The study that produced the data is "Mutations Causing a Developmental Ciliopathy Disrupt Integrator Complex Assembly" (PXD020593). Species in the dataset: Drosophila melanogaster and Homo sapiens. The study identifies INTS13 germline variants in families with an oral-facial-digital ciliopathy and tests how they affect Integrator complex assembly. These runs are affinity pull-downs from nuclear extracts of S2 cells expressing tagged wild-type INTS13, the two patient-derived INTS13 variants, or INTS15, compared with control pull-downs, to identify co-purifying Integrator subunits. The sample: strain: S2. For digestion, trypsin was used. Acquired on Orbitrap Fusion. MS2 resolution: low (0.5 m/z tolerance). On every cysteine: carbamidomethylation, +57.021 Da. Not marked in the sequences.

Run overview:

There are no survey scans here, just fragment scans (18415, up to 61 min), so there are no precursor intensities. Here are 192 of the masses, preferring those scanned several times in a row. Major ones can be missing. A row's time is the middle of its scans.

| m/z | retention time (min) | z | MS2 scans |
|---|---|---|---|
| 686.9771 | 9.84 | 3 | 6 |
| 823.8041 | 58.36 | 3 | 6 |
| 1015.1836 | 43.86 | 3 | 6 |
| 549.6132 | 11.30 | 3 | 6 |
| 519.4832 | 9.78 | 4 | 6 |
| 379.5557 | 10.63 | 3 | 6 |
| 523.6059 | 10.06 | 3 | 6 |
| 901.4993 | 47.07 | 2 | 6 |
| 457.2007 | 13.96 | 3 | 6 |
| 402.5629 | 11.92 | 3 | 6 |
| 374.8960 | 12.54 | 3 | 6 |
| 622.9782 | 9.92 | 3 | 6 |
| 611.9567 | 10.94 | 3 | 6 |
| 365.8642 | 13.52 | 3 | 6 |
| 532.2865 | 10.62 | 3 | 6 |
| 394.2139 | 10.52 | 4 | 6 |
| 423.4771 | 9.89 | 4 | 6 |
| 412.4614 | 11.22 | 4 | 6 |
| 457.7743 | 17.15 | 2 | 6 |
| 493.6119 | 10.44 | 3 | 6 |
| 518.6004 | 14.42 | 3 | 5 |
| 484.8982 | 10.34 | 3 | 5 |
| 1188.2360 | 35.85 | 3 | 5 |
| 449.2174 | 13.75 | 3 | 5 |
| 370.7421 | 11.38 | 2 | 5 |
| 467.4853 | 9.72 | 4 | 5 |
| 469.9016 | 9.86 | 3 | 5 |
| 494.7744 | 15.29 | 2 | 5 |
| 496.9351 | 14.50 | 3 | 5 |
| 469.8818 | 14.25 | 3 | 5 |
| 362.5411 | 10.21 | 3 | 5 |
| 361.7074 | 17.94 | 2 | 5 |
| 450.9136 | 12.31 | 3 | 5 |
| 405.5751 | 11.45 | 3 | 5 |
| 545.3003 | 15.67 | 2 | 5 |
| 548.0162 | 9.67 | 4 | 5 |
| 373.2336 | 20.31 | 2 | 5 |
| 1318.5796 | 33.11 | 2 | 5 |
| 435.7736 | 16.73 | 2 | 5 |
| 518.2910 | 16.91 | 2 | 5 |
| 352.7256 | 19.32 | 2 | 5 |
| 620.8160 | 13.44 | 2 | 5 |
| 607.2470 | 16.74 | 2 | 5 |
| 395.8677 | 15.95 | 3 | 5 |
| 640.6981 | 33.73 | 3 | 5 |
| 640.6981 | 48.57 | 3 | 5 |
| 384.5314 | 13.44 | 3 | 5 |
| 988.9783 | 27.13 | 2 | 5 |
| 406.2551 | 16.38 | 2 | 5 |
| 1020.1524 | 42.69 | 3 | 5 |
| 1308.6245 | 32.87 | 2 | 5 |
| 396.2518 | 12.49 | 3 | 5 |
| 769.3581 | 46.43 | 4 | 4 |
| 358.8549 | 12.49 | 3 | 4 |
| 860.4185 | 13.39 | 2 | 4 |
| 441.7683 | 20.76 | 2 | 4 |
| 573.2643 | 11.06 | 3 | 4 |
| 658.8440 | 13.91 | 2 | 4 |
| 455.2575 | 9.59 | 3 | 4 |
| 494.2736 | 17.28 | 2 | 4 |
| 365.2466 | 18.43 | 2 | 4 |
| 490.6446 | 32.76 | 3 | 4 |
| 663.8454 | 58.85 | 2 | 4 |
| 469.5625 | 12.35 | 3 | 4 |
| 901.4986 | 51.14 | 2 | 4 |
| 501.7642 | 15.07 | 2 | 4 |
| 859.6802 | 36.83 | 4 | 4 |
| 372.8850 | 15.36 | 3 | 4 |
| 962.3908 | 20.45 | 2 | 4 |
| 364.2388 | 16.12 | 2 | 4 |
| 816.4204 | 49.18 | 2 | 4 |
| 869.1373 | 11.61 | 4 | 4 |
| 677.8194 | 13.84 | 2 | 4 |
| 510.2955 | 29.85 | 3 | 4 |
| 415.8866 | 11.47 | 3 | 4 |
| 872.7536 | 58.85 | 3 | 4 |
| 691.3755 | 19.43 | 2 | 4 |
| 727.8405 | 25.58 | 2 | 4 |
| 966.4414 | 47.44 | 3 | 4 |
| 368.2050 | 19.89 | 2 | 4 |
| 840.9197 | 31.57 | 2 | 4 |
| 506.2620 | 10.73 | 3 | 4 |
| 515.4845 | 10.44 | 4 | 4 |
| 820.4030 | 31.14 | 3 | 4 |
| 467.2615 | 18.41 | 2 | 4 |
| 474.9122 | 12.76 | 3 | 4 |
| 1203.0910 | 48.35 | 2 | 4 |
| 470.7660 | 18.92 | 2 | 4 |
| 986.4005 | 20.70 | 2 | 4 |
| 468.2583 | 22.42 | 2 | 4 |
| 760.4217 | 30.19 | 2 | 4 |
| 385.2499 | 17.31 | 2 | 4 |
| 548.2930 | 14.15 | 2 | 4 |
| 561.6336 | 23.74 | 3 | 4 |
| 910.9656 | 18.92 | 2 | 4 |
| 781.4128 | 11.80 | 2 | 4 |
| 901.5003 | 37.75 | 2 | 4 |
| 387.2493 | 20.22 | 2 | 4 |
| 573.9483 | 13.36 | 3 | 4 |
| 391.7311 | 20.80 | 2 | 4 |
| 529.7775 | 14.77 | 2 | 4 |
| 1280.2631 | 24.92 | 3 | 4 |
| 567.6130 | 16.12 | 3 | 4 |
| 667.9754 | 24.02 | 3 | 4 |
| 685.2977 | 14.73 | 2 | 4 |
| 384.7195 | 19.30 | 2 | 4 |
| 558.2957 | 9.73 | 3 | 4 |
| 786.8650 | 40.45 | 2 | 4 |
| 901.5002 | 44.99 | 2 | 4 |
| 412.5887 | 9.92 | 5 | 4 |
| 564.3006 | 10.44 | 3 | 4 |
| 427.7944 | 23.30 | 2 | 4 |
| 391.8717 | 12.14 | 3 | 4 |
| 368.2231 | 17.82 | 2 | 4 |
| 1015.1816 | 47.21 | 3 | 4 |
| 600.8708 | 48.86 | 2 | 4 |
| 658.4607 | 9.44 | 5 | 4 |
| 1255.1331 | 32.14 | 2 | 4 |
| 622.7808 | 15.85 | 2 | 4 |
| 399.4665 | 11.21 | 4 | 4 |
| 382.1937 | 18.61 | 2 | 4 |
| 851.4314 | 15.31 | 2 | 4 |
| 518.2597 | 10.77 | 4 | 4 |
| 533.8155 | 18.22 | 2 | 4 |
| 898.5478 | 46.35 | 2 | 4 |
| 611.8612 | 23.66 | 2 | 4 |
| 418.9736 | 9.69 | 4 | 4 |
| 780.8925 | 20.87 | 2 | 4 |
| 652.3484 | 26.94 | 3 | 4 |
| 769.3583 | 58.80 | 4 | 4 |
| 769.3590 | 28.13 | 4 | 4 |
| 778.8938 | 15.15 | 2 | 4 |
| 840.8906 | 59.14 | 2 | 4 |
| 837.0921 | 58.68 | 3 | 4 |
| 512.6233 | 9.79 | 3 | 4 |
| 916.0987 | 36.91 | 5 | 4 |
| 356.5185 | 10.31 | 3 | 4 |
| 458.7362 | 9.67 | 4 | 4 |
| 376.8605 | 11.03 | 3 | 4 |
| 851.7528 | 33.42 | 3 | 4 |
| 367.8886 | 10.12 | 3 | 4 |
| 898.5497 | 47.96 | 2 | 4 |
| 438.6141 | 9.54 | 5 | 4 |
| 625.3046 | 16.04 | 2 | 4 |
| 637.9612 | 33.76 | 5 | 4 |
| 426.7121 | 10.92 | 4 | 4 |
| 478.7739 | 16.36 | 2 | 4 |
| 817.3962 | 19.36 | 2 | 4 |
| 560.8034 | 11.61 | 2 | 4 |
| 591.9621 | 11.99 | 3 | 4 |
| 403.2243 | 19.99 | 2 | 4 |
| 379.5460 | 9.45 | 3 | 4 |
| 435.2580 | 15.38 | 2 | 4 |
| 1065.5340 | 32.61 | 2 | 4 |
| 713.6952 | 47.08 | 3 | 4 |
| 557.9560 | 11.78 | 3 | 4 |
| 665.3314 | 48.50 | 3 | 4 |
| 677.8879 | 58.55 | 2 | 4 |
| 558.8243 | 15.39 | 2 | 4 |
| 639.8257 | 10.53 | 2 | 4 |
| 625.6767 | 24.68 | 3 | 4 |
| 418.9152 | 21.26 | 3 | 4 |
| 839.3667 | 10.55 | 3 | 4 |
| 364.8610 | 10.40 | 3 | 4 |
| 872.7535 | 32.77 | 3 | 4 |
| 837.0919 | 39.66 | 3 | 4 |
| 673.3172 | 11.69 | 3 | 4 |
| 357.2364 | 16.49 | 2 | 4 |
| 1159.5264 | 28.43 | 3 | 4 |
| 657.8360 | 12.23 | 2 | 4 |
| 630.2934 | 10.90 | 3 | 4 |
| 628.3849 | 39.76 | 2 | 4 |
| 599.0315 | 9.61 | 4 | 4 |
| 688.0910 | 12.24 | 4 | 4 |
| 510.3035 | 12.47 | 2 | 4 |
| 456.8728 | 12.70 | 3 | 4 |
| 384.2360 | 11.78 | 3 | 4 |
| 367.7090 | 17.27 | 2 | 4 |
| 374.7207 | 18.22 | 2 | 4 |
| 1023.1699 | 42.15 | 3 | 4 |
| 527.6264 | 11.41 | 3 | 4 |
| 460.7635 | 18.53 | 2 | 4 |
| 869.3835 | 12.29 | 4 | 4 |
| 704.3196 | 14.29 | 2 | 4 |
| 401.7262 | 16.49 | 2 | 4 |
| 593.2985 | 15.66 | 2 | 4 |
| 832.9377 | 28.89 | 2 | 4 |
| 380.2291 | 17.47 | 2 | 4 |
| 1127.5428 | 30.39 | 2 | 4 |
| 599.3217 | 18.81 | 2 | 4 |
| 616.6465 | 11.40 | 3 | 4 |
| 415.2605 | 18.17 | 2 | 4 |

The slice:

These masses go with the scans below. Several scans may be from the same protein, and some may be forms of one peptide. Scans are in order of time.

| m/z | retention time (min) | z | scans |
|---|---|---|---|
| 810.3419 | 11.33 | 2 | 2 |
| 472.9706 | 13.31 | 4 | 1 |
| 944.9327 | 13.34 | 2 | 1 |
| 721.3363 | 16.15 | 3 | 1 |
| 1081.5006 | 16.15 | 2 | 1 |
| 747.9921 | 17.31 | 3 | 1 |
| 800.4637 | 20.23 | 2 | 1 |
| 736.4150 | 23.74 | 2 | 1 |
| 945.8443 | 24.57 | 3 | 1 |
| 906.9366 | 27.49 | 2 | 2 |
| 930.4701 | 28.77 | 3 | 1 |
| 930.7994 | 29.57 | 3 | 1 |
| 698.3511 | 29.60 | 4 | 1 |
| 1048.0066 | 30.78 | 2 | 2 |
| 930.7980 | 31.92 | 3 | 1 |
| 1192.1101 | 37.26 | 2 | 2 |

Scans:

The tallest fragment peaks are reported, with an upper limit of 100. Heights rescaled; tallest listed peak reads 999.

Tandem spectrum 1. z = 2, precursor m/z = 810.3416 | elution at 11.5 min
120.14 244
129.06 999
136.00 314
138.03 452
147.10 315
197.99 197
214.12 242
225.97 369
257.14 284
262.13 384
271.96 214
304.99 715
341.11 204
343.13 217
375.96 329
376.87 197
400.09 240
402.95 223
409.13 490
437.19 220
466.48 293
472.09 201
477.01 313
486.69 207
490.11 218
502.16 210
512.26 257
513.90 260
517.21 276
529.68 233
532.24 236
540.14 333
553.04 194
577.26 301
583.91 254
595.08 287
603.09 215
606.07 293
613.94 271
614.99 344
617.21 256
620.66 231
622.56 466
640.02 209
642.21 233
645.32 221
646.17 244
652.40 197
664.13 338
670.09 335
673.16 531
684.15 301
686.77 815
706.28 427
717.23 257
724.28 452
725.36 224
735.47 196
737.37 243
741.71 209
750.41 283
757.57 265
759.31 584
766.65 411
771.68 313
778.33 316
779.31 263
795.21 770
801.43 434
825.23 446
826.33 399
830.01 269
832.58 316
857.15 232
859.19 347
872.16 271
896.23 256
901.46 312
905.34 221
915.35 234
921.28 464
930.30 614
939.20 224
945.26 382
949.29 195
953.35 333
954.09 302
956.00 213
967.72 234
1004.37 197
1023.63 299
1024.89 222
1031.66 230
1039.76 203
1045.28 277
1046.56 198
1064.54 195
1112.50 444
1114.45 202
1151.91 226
Annotation:
m/z 147.10: y1
m/z 262.13: y2
m/z 409.13: y3
m/z 595.08: y5
m/z 724.28: y6
m/z 825.23: y7
m/z 517.21: y9++
m/z 686.77: y13++
m/z 304.99: b3
m/z 375.96: b4
m/z 795.21: b8
m/z 129.06: y1-H2O
m/z 896.23: b9 or y8
m/z 801.43: parent-H2O++
m/z 120.14: imm(F)
m/z 725.36: y6 iso1
Top hit: SCGAPNHATEADFDK [0.99]

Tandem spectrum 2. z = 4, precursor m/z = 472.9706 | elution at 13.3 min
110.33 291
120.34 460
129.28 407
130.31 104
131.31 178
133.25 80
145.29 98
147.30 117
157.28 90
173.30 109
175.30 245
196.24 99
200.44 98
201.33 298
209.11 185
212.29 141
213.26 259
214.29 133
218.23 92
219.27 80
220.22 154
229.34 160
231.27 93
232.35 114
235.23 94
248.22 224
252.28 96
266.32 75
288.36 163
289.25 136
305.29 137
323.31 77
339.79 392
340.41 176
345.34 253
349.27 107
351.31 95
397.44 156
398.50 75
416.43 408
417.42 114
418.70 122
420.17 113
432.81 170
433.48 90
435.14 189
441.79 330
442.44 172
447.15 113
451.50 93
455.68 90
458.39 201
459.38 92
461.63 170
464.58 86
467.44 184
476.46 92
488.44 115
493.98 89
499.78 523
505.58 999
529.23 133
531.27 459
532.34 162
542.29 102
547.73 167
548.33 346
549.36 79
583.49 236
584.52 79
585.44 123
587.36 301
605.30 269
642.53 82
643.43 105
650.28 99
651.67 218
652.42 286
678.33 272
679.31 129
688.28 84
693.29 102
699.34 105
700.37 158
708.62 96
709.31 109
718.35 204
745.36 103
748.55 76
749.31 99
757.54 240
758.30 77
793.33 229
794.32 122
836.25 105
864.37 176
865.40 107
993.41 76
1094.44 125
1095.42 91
Relative to scan 1, this peptide measures about 269.18 Da heavier. Recurring here: scan 1's b3. Shifted by that mass: scan 1's y1 to 416.43 (y3 here), y2 to 531.27 (y4 here), y3 to 678.33 (y5 here), y6 to 993.41 (y8 here).
Annotation:
m/z 175.30: y1
m/z 288.36: y2
m/z 416.43: y3
m/z 531.27: y4
m/z 266.32: y4++
m/z 678.33: y5
m/z 339.79: y5++
m/z 993.41: y8
m/z 583.49: y10++
m/z 709.31: y12++
m/z 757.54: y13++
m/z 505.58: y13+++
m/z 248.22: b2
m/z 305.29: b3
m/z 587.36: b6
m/z 748.55: y13-H2O++
m/z 220.22: a2
m/z 110.33: imm(H)
m/z 120.34: imm(F)
m/z 417.42: y3 iso1
m/z 532.34: y4 iso1
m/z 679.31: y5 iso1
Top hit: SCGAPNHATEADFDKIR [0.99]

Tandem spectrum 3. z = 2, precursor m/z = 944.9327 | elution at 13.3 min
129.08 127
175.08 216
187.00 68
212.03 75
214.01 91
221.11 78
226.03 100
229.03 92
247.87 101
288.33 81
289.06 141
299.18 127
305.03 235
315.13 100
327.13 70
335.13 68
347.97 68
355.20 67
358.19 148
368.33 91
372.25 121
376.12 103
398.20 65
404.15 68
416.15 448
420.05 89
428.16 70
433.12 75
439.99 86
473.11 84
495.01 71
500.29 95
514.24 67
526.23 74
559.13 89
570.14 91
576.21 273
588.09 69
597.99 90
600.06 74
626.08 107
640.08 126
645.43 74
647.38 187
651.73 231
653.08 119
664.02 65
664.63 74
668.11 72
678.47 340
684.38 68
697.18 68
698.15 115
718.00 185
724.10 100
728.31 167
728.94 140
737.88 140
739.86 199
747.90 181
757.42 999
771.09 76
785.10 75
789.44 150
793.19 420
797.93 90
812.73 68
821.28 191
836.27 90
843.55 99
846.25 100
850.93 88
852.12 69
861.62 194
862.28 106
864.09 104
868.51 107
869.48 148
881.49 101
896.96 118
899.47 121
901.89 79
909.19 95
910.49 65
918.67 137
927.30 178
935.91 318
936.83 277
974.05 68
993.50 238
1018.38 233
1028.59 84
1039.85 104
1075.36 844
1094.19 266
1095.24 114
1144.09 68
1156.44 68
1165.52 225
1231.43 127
Same neutral mass as scan 2, in a different charge state and at about the same time. Recurring here: that scan's b2, b3, y1, y2, y3, y5, y8 and y13++.
Annotation:
m/z 175.08: y1
m/z 288.33: y2
m/z 416.15: y3
m/z 678.47: y5
m/z 993.50: y8
m/z 1165.52: y10
m/z 651.73: y11++
m/z 757.42: y13++
m/z 247.87: b2
m/z 305.03: b3
m/z 376.12: b4
m/z 473.11: b5
m/z 724.10: b7
m/z 514.24: y4-NH3
m/z 358.19: b4-H2O
m/z 570.14: b6-NH3
m/z 347.97: a4
m/z 559.13: a6
m/z 793.19: y6 or y14++
m/z 935.91: parent-H2O++
Top hit: SCGAPNHATEADFDKIR [0.99]

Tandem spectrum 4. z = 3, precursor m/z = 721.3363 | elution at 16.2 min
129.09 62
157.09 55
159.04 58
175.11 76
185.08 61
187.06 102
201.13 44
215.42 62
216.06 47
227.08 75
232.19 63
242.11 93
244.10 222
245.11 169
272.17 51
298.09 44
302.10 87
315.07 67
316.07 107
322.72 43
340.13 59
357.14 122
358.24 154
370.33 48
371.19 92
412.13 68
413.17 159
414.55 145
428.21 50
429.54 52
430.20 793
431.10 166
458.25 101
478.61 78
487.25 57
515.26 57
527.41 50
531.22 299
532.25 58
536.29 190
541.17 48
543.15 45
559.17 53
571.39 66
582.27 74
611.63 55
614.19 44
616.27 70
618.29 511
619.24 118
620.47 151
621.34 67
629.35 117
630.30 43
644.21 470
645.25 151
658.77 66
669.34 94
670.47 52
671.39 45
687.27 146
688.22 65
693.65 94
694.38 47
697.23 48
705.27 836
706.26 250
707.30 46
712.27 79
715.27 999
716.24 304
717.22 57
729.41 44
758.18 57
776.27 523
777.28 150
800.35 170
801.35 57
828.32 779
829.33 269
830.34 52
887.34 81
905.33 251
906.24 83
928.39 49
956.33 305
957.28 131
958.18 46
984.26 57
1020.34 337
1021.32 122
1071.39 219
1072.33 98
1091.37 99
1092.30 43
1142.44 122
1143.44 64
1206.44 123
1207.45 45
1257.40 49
Annotation:
m/z 175.11: y1
m/z 232.19: y2
m/z 430.20: y4
m/z 531.22: y5
m/z 618.29: y6
m/z 705.27: y7
m/z 776.27: y8
m/z 905.33: y9
m/z 1020.34: y10
m/z 1091.37: y11
m/z 1206.44: y12
m/z 272.17: b2
m/z 371.19: b3
m/z 458.25: b4
m/z 515.26: b5
m/z 644.21: b6
m/z 715.27: b7
m/z 358.24: b7++
m/z 828.32: b8
m/z 414.55: b8++
m/z 956.33: b9
m/z 478.61: b9++
m/z 1071.39: b10
m/z 536.29: b10++
m/z 1142.44: b11
m/z 1257.40: b12
m/z 629.35: b12++
m/z 693.65: b13++
m/z 729.41: b14++
m/z 315.07: y3-H2O
m/z 316.07: y3-NH3
m/z 412.13: y4-H2O
m/z 413.17: y4-NH3
m/z 697.23: b7-H2O
m/z 129.09: a1
m/z 244.10: a2
m/z 800.35: a8
m/z 928.39: a9
m/z 687.27: y7-H2O or a7
m/z 887.34: y9-H2O or y18-H2O++
m/z 431.10: y4 iso1
m/z 532.25: y5 iso1
m/z 619.24: y6 iso1
m/z 645.25: b6 iso1
m/z 706.26: y7 iso1
m/z 716.24: b7 iso1
m/z 777.28: y8 iso1
m/z 829.33: b8 iso1
m/z 906.24: y9 iso1
m/z 957.28: b9 iso1
m/z 1021.32: y10 iso1
m/z 1072.33: b10 iso1
m/z 1092.30: y11 iso1
m/z 1143.44: b11 iso1
m/z 1207.45: y12 iso1
Top hit: RDVSGEALQDADEASSTPTGR [0.99]

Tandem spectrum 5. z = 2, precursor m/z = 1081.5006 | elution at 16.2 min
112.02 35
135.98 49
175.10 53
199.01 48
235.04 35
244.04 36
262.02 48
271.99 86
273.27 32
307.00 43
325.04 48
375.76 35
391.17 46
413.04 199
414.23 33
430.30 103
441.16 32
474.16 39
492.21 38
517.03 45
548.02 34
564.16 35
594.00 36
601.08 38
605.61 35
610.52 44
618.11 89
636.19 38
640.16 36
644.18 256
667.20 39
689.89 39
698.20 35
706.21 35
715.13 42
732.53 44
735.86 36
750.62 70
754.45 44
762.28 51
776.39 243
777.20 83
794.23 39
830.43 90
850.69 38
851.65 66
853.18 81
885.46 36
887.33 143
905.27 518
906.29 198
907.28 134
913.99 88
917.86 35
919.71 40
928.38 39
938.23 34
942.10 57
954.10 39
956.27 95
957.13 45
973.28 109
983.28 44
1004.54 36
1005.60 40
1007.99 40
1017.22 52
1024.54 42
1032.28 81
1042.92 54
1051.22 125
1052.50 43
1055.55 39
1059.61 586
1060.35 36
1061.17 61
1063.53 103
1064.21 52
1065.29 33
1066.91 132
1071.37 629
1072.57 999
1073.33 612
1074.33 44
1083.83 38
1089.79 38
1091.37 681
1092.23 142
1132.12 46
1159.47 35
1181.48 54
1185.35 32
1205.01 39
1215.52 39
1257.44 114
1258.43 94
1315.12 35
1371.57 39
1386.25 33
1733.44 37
The same neutral mass as scan 4, at another charge and at about the same time. Recurring here: that scan's b9, b10, b12, y1, y6, y8, y9 and y11.
Annotation:
m/z 175.10: y1
m/z 618.11: y6
m/z 776.39: y8
m/z 905.27: y9
m/z 1091.37: y11
m/z 853.18: y17++
m/z 271.99: b2
m/z 644.18: b6
m/z 715.13: b7
m/z 956.27: b9
m/z 1071.37: b10
m/z 1257.44: b12
m/z 413.04: y4-NH3
m/z 601.08: y6-NH3
m/z 887.33: y9-H2O
m/z 441.16: b4-NH3
m/z 698.20: b7-NH3
m/z 244.04: a2
m/z 928.38: a9
m/z 430.30: y4 or a4
m/z 1072.57: parent-H2O++
m/z 414.23: y4-NH3 iso1
m/z 777.20: y8 iso1
m/z 906.29: y9 iso1
m/z 957.13: b9 iso1
m/z 1092.23: y11 iso1
m/z 1258.43: b12 iso1
Top hit: RDVSGEALQDADEASSTPTGR [0.99]

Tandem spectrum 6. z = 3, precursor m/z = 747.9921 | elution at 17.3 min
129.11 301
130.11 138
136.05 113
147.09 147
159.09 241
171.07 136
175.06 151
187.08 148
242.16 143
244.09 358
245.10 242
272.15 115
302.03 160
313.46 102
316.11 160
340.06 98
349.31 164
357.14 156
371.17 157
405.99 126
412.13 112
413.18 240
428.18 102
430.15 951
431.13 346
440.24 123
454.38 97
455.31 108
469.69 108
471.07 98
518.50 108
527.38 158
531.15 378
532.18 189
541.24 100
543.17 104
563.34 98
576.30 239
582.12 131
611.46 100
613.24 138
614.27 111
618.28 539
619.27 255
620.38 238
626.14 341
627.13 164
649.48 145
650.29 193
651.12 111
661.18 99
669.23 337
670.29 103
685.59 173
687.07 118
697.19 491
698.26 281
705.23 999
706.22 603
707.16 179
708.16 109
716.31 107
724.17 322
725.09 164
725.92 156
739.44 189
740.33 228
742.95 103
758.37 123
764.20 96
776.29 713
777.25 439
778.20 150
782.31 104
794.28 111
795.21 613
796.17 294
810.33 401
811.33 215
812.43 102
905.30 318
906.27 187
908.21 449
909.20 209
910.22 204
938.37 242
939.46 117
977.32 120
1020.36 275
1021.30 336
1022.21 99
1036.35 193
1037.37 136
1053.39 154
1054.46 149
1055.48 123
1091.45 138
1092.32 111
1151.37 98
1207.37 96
Relative to scan 4, the neutral mass is about 79.97 Da heavier. The peaks in common include that scan's y4, y5, y6, y7, y8, y9, y10 and y11. Moved by the same mass: that scan's b6 to 724.17, b7 to 795.21, b8 to 908.21, b9 to 1036.35, b10 to 1151.37.
Annotation:
m/z 175.06: y1
m/z 430.15: y4
m/z 531.15: y5
m/z 618.28: y6
m/z 705.23: y7
m/z 776.29: y8
m/z 905.30: y9
m/z 1020.36: y10
m/z 1091.45: y11
m/z 371.17: b3
m/z 724.17: b6
m/z 795.21: b7
m/z 908.21: b8
m/z 1036.35: b9
m/z 1151.37: b10
m/z 576.30: b10++
m/z 669.23: b12++
m/z 316.11: y3-NH3
m/z 412.13: y4-H2O
m/z 626.14: b6-H3PO4
m/z 697.19: b7-H3PO4
m/z 349.31: b7-H3PO4++
m/z 810.33: b8-H3PO4
m/z 938.37: b9-H3PO4
m/z 469.69: b9-H3PO4++
m/z 1053.39: b10-H3PO4
m/z 527.38: b10-H3PO4++
m/z 129.11: a1
m/z 244.09: a2
m/z 431.13: y4 iso1
m/z 619.27: y6 iso1
m/z 627.13: b6-H3PO4 iso1
m/z 698.26: b7-H3PO4 iso1
m/z 706.22: y7 iso1
m/z 725.09: b6 iso1
m/z 777.25: y8 iso1
m/z 796.17: b7 iso1
m/z 811.33: b8-H3PO4 iso1
m/z 909.20: b8 iso1
m/z 939.46: b9-H3PO4 iso1
m/z 1037.37: b9 iso1
m/z 1092.32: y11 iso1
Top hit: RDVS[+79.9663]GEALQDADEASSTPTGR [0.98]

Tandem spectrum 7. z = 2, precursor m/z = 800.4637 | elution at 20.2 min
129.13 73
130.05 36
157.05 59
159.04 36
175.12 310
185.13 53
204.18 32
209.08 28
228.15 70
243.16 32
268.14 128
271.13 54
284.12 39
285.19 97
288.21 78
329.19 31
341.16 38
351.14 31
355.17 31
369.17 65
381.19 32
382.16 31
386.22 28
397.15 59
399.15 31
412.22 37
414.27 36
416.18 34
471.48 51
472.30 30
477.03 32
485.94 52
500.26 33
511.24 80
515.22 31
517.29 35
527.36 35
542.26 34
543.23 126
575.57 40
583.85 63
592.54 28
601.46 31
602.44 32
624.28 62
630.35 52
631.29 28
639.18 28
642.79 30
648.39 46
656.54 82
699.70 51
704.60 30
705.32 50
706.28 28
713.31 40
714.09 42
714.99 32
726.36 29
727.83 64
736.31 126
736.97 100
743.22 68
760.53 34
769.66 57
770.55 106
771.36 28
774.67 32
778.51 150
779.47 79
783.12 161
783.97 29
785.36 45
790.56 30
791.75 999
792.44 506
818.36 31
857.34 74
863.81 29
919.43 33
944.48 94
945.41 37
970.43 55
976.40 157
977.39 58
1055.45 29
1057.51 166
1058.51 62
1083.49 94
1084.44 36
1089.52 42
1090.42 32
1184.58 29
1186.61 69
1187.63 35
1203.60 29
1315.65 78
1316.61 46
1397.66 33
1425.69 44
Annotation:
m/z 175.12: y1
m/z 288.21: y2
m/z 416.18: y3
m/z 517.29: y4
m/z 630.35: y5
m/z 944.48: y8
m/z 1057.51: y9
m/z 1186.61: y10
m/z 1315.65: y11
m/z 736.31: y12++
m/z 285.19: b2
m/z 414.27: b3
m/z 543.23: b4
m/z 656.54: b5
m/z 970.43: b8
m/z 1083.49: b9
m/z 1184.58: b10
m/z 1425.69: b12
m/z 157.05: y1-H2O
m/z 271.13: y2-NH3
m/z 399.15: y3-NH3
m/z 500.26: y4-NH3
m/z 268.14: b2-NH3
m/z 397.15: b3-NH3
m/z 639.18: b5-NH3
m/z 386.22: a3
m/z 515.22: a4
m/z 791.75: parent-H2O++
m/z 792.44: parent-NH3++
m/z 631.29: y5 iso1
m/z 945.41: y8 iso1
m/z 1058.51: y9 iso1
m/z 1084.44: b9 iso1
m/z 1187.63: y10 iso1
m/z 1316.61: y11 iso1
Top hit: KREELSNILTQLR [0.99]

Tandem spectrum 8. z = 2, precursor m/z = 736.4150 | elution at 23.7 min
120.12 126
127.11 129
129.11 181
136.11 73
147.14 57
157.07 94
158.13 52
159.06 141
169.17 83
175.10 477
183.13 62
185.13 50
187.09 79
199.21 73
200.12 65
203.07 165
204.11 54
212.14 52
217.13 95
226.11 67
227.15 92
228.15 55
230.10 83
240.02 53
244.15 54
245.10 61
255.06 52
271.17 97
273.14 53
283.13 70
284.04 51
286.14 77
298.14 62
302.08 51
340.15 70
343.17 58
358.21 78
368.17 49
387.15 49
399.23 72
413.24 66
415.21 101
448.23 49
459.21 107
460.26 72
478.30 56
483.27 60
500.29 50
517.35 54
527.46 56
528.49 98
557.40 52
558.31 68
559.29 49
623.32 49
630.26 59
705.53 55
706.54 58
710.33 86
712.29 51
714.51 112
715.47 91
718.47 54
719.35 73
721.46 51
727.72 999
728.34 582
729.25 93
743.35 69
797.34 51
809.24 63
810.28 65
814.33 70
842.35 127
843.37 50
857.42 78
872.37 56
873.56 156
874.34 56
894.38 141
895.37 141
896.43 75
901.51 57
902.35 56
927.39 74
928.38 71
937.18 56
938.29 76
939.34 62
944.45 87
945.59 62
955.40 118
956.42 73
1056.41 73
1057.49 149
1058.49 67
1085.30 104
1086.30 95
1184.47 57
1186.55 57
Compared with scan 7, the neutral mass is about 128.10 Da lighter. The peaks in common include that scan's y1, y4, y5, y8, y9 and y10. Moved by the same mass: scan 7's b3 to 286.14 (b2 here), b4 to 415.21 (b3 here), b8 to 842.35 (b7 here), b9 to 955.40 (b8 here), b10 to 1056.41 (b9 here).
Annotation:
m/z 175.10: y1
m/z 517.35: y4
m/z 630.26: y5
m/z 743.35: y6
m/z 857.42: y7
m/z 944.45: y8
m/z 1057.49: y9
m/z 1186.55: y10
m/z 286.14: b2
m/z 415.21: b3
m/z 842.35: b7
m/z 955.40: b8
m/z 1056.41: b9
m/z 1184.47: b10
m/z 157.07: y1-H2O
m/z 271.17: y2-NH3
m/z 399.23: y3-NH3
m/z 712.29: b6-NH3
m/z 129.11: a1
m/z 387.15: a3
m/z 727.72: parent-H2O++
m/z 728.34: parent-NH3++
m/z 843.37: b7 iso1
m/z 945.59: y8 iso1
m/z 956.42: b8 iso1
m/z 1058.49: y9 iso1
Top hit: REELSNILTQLR [0.99]

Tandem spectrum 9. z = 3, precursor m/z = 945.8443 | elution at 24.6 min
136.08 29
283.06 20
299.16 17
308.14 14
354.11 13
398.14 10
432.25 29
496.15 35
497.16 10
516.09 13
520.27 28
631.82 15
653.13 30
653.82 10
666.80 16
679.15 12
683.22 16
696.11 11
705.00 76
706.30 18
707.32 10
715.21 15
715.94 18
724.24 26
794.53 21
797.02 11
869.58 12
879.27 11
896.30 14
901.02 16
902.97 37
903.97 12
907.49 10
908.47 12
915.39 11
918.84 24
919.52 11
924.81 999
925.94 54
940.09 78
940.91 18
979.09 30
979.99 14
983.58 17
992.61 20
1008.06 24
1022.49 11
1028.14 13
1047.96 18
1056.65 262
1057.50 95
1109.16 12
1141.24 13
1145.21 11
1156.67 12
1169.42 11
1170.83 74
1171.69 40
Annotation:
m/z 496.15: y4
m/z 724.24: y6
m/z 979.09: y17++
m/z 653.13: y17+++
m/z 1056.65: b20++
m/z 705.00: b20+++
m/z 1170.83: b22++
m/z 520.27: b6-H2O
m/z 940.09: parent-H2O+++
m/z 497.16: y4 iso1
Top hit: APNAIALLDRPVVTRPEAQVIDM[+15.9949]SSR [0.90]

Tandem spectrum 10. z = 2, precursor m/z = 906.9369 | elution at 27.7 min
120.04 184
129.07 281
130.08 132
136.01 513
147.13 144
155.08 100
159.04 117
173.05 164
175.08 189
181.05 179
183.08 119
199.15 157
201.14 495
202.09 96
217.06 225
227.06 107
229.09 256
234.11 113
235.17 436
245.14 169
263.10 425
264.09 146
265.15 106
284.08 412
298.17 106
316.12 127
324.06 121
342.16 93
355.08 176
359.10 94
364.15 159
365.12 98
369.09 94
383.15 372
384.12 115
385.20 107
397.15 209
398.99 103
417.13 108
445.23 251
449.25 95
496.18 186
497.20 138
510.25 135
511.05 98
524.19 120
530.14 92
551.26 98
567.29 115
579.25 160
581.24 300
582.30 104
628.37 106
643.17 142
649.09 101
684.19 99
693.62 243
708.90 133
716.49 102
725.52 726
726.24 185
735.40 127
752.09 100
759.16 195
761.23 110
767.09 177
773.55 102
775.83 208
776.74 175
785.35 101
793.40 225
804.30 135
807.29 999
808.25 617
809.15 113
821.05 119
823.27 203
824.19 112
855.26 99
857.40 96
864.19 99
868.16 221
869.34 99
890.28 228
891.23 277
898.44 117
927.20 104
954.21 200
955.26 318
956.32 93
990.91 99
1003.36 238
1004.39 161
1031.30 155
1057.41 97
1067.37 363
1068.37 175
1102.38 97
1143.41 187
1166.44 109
Annotation:
m/z 175.08: y1
m/z 510.25: y4
m/z 581.24: y5
m/z 807.29: y7
m/z 954.21: y8
m/z 1067.37: y9
m/z 1166.44: y10
m/z 725.52: y13++
m/z 263.10: b2
m/z 364.15: b3
m/z 245.14: b2-H2O
m/z 235.17: a2
m/z 120.04: imm(F)
m/z 136.01: imm(Y)
m/z 582.30: y5 iso1
m/z 808.25: y7 iso1
m/z 1068.37: y9 iso1
Top hit: VYTPGEVLM[+15.9949]PEAGFMR [0.98]

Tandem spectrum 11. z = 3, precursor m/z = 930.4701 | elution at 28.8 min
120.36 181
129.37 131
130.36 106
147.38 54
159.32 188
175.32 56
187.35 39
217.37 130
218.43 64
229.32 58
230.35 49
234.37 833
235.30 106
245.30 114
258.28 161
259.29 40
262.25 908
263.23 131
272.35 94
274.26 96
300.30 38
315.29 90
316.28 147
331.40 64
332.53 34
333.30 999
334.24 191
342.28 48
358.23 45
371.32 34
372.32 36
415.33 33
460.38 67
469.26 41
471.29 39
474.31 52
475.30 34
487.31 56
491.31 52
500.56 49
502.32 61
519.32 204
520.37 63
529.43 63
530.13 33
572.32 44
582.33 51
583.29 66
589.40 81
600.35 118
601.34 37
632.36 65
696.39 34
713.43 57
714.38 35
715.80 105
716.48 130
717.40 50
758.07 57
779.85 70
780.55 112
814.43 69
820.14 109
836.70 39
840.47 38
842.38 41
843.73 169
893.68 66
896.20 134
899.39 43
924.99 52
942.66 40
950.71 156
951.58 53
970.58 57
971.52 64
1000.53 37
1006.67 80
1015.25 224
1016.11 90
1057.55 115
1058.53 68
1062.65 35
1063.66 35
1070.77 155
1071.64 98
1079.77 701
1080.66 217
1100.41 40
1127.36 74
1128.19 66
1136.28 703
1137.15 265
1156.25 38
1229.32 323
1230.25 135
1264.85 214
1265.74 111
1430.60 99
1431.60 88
Annotation:
m/z 147.38: y1
m/z 331.40: y3
m/z 460.38: y4
m/z 589.40: y5
m/z 1000.53: y8
m/z 1057.55: y9
m/z 1430.60: y12
m/z 715.80: y12++
m/z 836.70: y14++
m/z 893.68: y15++
m/z 950.71: y16++
m/z 1015.25: y17++
m/z 1079.77: y18++
m/z 1136.28: y19++
m/z 1229.32: y20++
m/z 820.14: y20+++
m/z 1264.85: y21++
m/z 843.73: y21+++
m/z 262.25: b2
m/z 333.30: b3
m/z 519.32: b4
m/z 632.36: b5
m/z 1070.77: y18-H2O++
m/z 245.30: b2-NH3
m/z 315.29: b3-H2O
m/z 316.28: b3-NH3
m/z 502.32: b4-NH3
m/z 234.37: a2
m/z 120.36: imm(F)
m/z 159.32: imm(W)
m/z 520.37: b4 iso1
m/z 1058.53: y9 iso1
m/z 1431.60: y12 iso1
Top hit: NFAWIEENNIKPFEGPWKEELAK [0.99]

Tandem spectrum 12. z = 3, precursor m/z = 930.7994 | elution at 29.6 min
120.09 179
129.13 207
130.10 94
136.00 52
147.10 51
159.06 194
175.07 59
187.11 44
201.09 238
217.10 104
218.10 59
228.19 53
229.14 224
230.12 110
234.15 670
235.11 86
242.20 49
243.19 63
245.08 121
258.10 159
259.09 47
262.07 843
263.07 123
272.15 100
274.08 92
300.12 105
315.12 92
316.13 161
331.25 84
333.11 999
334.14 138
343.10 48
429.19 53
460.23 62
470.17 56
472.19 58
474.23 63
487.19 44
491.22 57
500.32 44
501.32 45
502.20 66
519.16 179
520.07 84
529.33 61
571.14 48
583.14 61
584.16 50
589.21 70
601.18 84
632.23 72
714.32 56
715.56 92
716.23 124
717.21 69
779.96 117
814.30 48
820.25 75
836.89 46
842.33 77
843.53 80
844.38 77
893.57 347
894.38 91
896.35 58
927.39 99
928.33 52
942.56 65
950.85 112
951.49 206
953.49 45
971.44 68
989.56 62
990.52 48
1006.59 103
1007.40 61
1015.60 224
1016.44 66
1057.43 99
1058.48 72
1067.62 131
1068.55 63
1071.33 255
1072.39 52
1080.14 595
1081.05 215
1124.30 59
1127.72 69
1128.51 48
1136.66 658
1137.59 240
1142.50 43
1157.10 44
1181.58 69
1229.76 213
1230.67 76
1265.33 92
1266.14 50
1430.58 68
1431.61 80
Relative to scan 11, this peptide measures about 0.99 Da heavier. Shared peaks include that scan's y12++, y15++, y16++, y17++, y18++, y19++, y20++ and y21++.
Annotation:
m/z 147.10: y1
m/z 331.25: y3
m/z 460.23: y4
m/z 589.21: y5
m/z 1057.43: y9
m/z 529.33: y9++
m/z 1430.58: y12
m/z 716.23: y12++
m/z 779.96: y13++
m/z 893.57: y15++
m/z 950.85: y16++
m/z 1015.60: y17++
m/z 1080.14: y18++
m/z 1136.66: y19++
m/z 1229.76: y20++
m/z 1265.33: y21++
m/z 262.07: b2
m/z 333.11: b3
m/z 519.16: b4
m/z 632.23: b5
m/z 129.13: y1-H2O
m/z 201.09: y2-NH3
m/z 1006.59: y17-H2O++
m/z 245.08: b2-NH3
m/z 315.12: b3-H2O
m/z 316.13: b3-NH3
m/z 502.20: b4-NH3
m/z 234.15: a2
m/z 120.09: imm(F)
m/z 159.06: imm(W)
m/z 520.07: b4 iso1
m/z 1058.48: y9 iso1
Top hit: NFAWIEEN[+0.9840]NIKPFEGPWKEELAK [0.75]; else NFAWIEENN[+0.9840]IKPFEGPWKEELAK [0.20]
The fragments leave the site open.

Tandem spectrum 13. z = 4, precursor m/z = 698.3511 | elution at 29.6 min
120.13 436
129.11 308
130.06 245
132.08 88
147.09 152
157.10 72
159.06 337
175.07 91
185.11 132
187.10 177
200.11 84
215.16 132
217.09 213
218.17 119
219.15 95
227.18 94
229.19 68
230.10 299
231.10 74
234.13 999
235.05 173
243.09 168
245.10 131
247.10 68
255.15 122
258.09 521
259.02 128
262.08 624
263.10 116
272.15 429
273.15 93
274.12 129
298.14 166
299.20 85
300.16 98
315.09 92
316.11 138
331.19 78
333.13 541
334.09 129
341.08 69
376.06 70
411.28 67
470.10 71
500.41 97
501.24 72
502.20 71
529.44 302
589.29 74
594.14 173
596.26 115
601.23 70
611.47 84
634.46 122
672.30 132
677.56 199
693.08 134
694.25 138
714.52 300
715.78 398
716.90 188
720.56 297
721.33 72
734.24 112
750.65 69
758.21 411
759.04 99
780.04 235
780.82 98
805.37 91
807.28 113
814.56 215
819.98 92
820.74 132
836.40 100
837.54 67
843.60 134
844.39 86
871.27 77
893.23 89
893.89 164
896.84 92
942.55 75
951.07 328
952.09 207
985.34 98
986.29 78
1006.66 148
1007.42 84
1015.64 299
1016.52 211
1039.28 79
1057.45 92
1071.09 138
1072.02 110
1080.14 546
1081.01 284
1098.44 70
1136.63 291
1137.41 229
Relative to scan 11, this peptide measures about 0.99 Da heavier. Shared peaks include that scan's y9, y12++, y14++, y15++, y16++, y17++, y18++ and y19++.
Annotation:
m/z 147.09: y1
m/z 331.19: y3
m/z 589.29: y5
m/z 1057.45: y9
m/z 529.44: y9++
m/z 715.78: y12++
m/z 780.04: y13++
m/z 836.40: y14++
m/z 893.89: y15++
m/z 951.07: y16++
m/z 1015.64: y17++
m/z 677.56: y17+++
m/z 1080.14: y18++
m/z 1136.63: y19++
m/z 758.21: y19+++
m/z 262.08: b2
m/z 333.13: b3
m/z 129.11: y1-H2O
m/z 200.11: y2-H2O
m/z 245.10: b2-NH3
m/z 315.09: b3-H2O
m/z 316.11: b3-NH3
m/z 234.13: a2
m/z 720.56: b12-H2O++ or y18+++
m/z 120.13: imm(F)
m/z 159.06: imm(W)
Top hit: NFAWIEENN[+0.9840]IKPFEGPWKEELAK [0.65]; else NFAWIEEN[+0.9840]NIKPFEGPWKEELAK [0.30]
The fragments leave the site open.

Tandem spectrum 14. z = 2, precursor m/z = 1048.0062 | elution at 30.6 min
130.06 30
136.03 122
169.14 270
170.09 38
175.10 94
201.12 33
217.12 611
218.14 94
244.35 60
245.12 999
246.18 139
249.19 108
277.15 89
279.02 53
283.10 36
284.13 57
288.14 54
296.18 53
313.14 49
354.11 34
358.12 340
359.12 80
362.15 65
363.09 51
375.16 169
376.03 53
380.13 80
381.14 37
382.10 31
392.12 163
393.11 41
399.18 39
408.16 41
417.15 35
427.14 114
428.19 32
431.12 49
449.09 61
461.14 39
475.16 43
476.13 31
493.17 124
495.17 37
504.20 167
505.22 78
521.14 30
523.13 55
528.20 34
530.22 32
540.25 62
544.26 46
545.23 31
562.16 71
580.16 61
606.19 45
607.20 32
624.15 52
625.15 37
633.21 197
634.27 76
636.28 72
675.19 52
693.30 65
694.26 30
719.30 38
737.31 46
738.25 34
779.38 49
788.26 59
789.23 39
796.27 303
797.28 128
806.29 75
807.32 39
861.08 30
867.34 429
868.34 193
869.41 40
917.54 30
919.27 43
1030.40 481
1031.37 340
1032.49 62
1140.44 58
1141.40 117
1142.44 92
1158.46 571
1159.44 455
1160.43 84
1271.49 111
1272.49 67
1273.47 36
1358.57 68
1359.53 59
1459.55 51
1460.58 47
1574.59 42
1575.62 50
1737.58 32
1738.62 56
Annotation:
m/z 175.10: y1
m/z 288.14: y2
m/z 375.16: y3
m/z 504.20: y4
m/z 633.21: y5
m/z 796.27: y6
m/z 867.34: y7
m/z 1030.40: y8
m/z 1158.46: y9
m/z 1271.49: y10
m/z 1358.57: y11
m/z 1459.55: y12
m/z 245.12: b2
m/z 358.12: b3
m/z 521.14: b4
m/z 636.28: b5
m/z 737.31: b6
m/z 1140.44: y9-H2O
m/z 1141.40: y9-NH3
m/z 719.30: b6-H2O
m/z 806.29: b7-H2O
m/z 217.12: a2
m/z 493.17: a4
m/z 136.03: imm(Y)
m/z 359.12: b3 iso1
m/z 376.03: y3 iso1
m/z 634.27: y5 iso1
m/z 797.28: y6 iso1
m/z 868.34: y7 iso1
m/z 1031.37: y8 iso1
m/z 1142.44: y9-NH3 iso1
m/z 1159.44: y9 iso1
m/z 1272.49: y10 iso1
m/z 1359.53: y11 iso1
m/z 1460.58: y12 iso1
Top hit: LMIYDTSIQYAYEESLR [0.99]

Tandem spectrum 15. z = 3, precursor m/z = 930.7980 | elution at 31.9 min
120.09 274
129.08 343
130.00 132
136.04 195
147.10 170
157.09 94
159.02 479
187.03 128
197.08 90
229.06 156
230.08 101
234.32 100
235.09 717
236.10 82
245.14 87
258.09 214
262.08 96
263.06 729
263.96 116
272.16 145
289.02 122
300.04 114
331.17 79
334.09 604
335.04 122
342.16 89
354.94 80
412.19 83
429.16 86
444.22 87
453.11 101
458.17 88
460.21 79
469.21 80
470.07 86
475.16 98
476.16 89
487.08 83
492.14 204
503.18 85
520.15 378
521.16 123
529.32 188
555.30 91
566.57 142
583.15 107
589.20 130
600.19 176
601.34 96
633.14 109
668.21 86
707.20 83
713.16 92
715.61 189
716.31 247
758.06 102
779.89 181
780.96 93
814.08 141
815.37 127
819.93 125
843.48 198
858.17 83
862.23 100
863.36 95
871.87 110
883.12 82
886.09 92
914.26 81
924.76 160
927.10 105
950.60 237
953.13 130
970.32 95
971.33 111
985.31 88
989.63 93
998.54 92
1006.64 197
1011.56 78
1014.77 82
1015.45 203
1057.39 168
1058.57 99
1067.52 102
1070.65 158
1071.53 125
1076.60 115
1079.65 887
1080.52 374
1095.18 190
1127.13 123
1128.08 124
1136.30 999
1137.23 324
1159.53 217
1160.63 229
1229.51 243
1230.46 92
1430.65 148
Compared with scan 11, this peptide measures about 0.98 Da heavier. The peaks in common include scan 11's y3, y4, y5, y9, y12, y16++, y18++ and y19++.
Annotation:
m/z 147.10: y1
m/z 331.17: y3
m/z 460.21: y4
m/z 589.20: y5
m/z 1057.39: y9
m/z 1430.65: y12
m/z 779.89: y13++
m/z 950.60: y16++
m/z 1079.65: y18++
m/z 1136.30: y19++
m/z 263.06: b2
m/z 334.09: b3
m/z 520.15: b4
m/z 633.14: b5
m/z 129.08: y1-H2O
m/z 245.14: b2-H2O
m/z 235.09: a2
m/z 503.18: b4-NH3 or b8++
m/z 120.09: imm(F)
m/z 159.02: imm(W)
m/z 521.16: b4 iso1
m/z 1058.57: y9 iso1
Top hit: N[+0.9840]FAWIEENNIKPFEGPWKEELAK [0.98]

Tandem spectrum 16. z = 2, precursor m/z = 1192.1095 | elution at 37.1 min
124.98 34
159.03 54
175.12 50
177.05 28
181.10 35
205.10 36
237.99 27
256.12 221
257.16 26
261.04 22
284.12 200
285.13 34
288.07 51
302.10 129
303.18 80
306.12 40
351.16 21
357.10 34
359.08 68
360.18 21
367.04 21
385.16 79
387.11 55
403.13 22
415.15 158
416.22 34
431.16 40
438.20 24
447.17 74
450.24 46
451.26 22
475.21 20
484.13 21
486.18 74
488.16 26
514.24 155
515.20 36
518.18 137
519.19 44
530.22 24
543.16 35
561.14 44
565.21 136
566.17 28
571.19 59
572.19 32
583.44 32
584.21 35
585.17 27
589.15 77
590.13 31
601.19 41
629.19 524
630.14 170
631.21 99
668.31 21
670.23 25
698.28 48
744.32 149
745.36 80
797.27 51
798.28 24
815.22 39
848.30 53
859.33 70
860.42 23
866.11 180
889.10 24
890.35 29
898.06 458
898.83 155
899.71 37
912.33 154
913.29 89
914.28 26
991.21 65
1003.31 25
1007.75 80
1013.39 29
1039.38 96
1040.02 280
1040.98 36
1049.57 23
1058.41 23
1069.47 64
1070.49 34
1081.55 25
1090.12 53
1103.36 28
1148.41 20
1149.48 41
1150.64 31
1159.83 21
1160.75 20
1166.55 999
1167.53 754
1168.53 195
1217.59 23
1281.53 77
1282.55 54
Annotation:
m/z 175.12: y1
m/z 431.16: y3
m/z 518.18: y4
m/z 744.32: y6
m/z 859.33: y7
m/z 1069.47: y9
m/z 1166.55: y10
m/z 1281.53: y11
m/z 898.06: y16++
m/z 1040.02: y18++
m/z 205.10: b2
m/z 306.12: b3
m/z 403.13: b4
m/z 589.15: b5
m/z 890.35: b8
m/z 1003.31: b9
m/z 1217.59: b11
m/z 288.07: b3-H2O
m/z 385.16: b4-H2O
m/z 571.19: b5-H2O
m/z 668.31: b6-H2O
m/z 177.05: a2
m/z 561.14: a5
m/z 159.03: imm(W)
m/z 519.19: y4 iso1
m/z 590.13: b5 iso1
m/z 745.36: y6 iso1
m/z 860.42: y7 iso1
m/z 1070.49: y9 iso1
m/z 1167.53: y10 iso1
m/z 1282.55: y11 iso1
Top hit: GFTPWPGM[+15.9949]IVDPPLDLLSQQR [0.99]

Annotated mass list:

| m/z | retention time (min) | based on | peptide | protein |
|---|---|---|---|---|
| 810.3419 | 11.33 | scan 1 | SCGAPNHATEADFDK | Ndf |
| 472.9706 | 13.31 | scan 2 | SCGAPNHATEADFDKIR | Ndf |
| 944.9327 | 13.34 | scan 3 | SCGAPNHATEADFDKIR | Ndf |
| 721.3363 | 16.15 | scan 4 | RDVSGEALQDADEASSTPTGR | Ndf |
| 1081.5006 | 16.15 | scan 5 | RDVSGEALQDADEASSTPTGR | Ndf |
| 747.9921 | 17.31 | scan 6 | RDVS[+79.9663]GEALQDADEASSTPTGR | Ndf |
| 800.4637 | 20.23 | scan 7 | KREELSNILTQLR | RpL36 |
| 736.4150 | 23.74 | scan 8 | REELSNILTQLR | RpL36 |
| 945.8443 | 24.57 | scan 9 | APNAIALLDRPVVTRPEAQVIDM[+15.9949]SSR | Ndf |
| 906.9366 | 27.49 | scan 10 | VYTPGEVLM[+15.9949]PEAGFMR | Rrp4-RA |
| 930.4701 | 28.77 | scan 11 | NFAWIEENNIKPFEGPWKEELAK | Ndf |
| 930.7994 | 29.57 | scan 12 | NFAWIEEN[+0.9840]NIKPFEGPWKEELAK (site uncertain) | Ndf |
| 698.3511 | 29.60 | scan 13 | NFAWIEENN[+0.9840]IKPFEGPWKEELAK (site uncertain) | Ndf |
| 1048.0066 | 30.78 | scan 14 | LMIYDTSIQYAYEESLR | Rrp4-RA |
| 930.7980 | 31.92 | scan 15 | N[+0.9840]FAWIEENNIKPFEGPWKEELAK | Ndf |
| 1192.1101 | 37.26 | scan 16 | GFTPWPGM[+15.9949]IVDPPLDLLSQQR | Ndf |

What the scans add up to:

- Scans 1, 2, 3, 4, 5, 6, 9, 11, 12, 13, 15 and 16: 6 peptides of Cytokine-like nuclear factor N-PAC (Ndf, Q8T079). These scans cover residues 32-52, 66-88, 119-135, 240-260 and 277-302 of its 602 residues.
- Scans 7 and 8: 2 peptides of Large ribosomal subunit protein eL36 (RpL36, P49630). These scans cover residues 96-108 of its 115 residues.
- Scans 10 and 14: 2 peptides of Exosome complex component RRP4 (Rrp4-RA, M9THE4). These scans cover residues 50-65 and 275-291 of its 319 residues.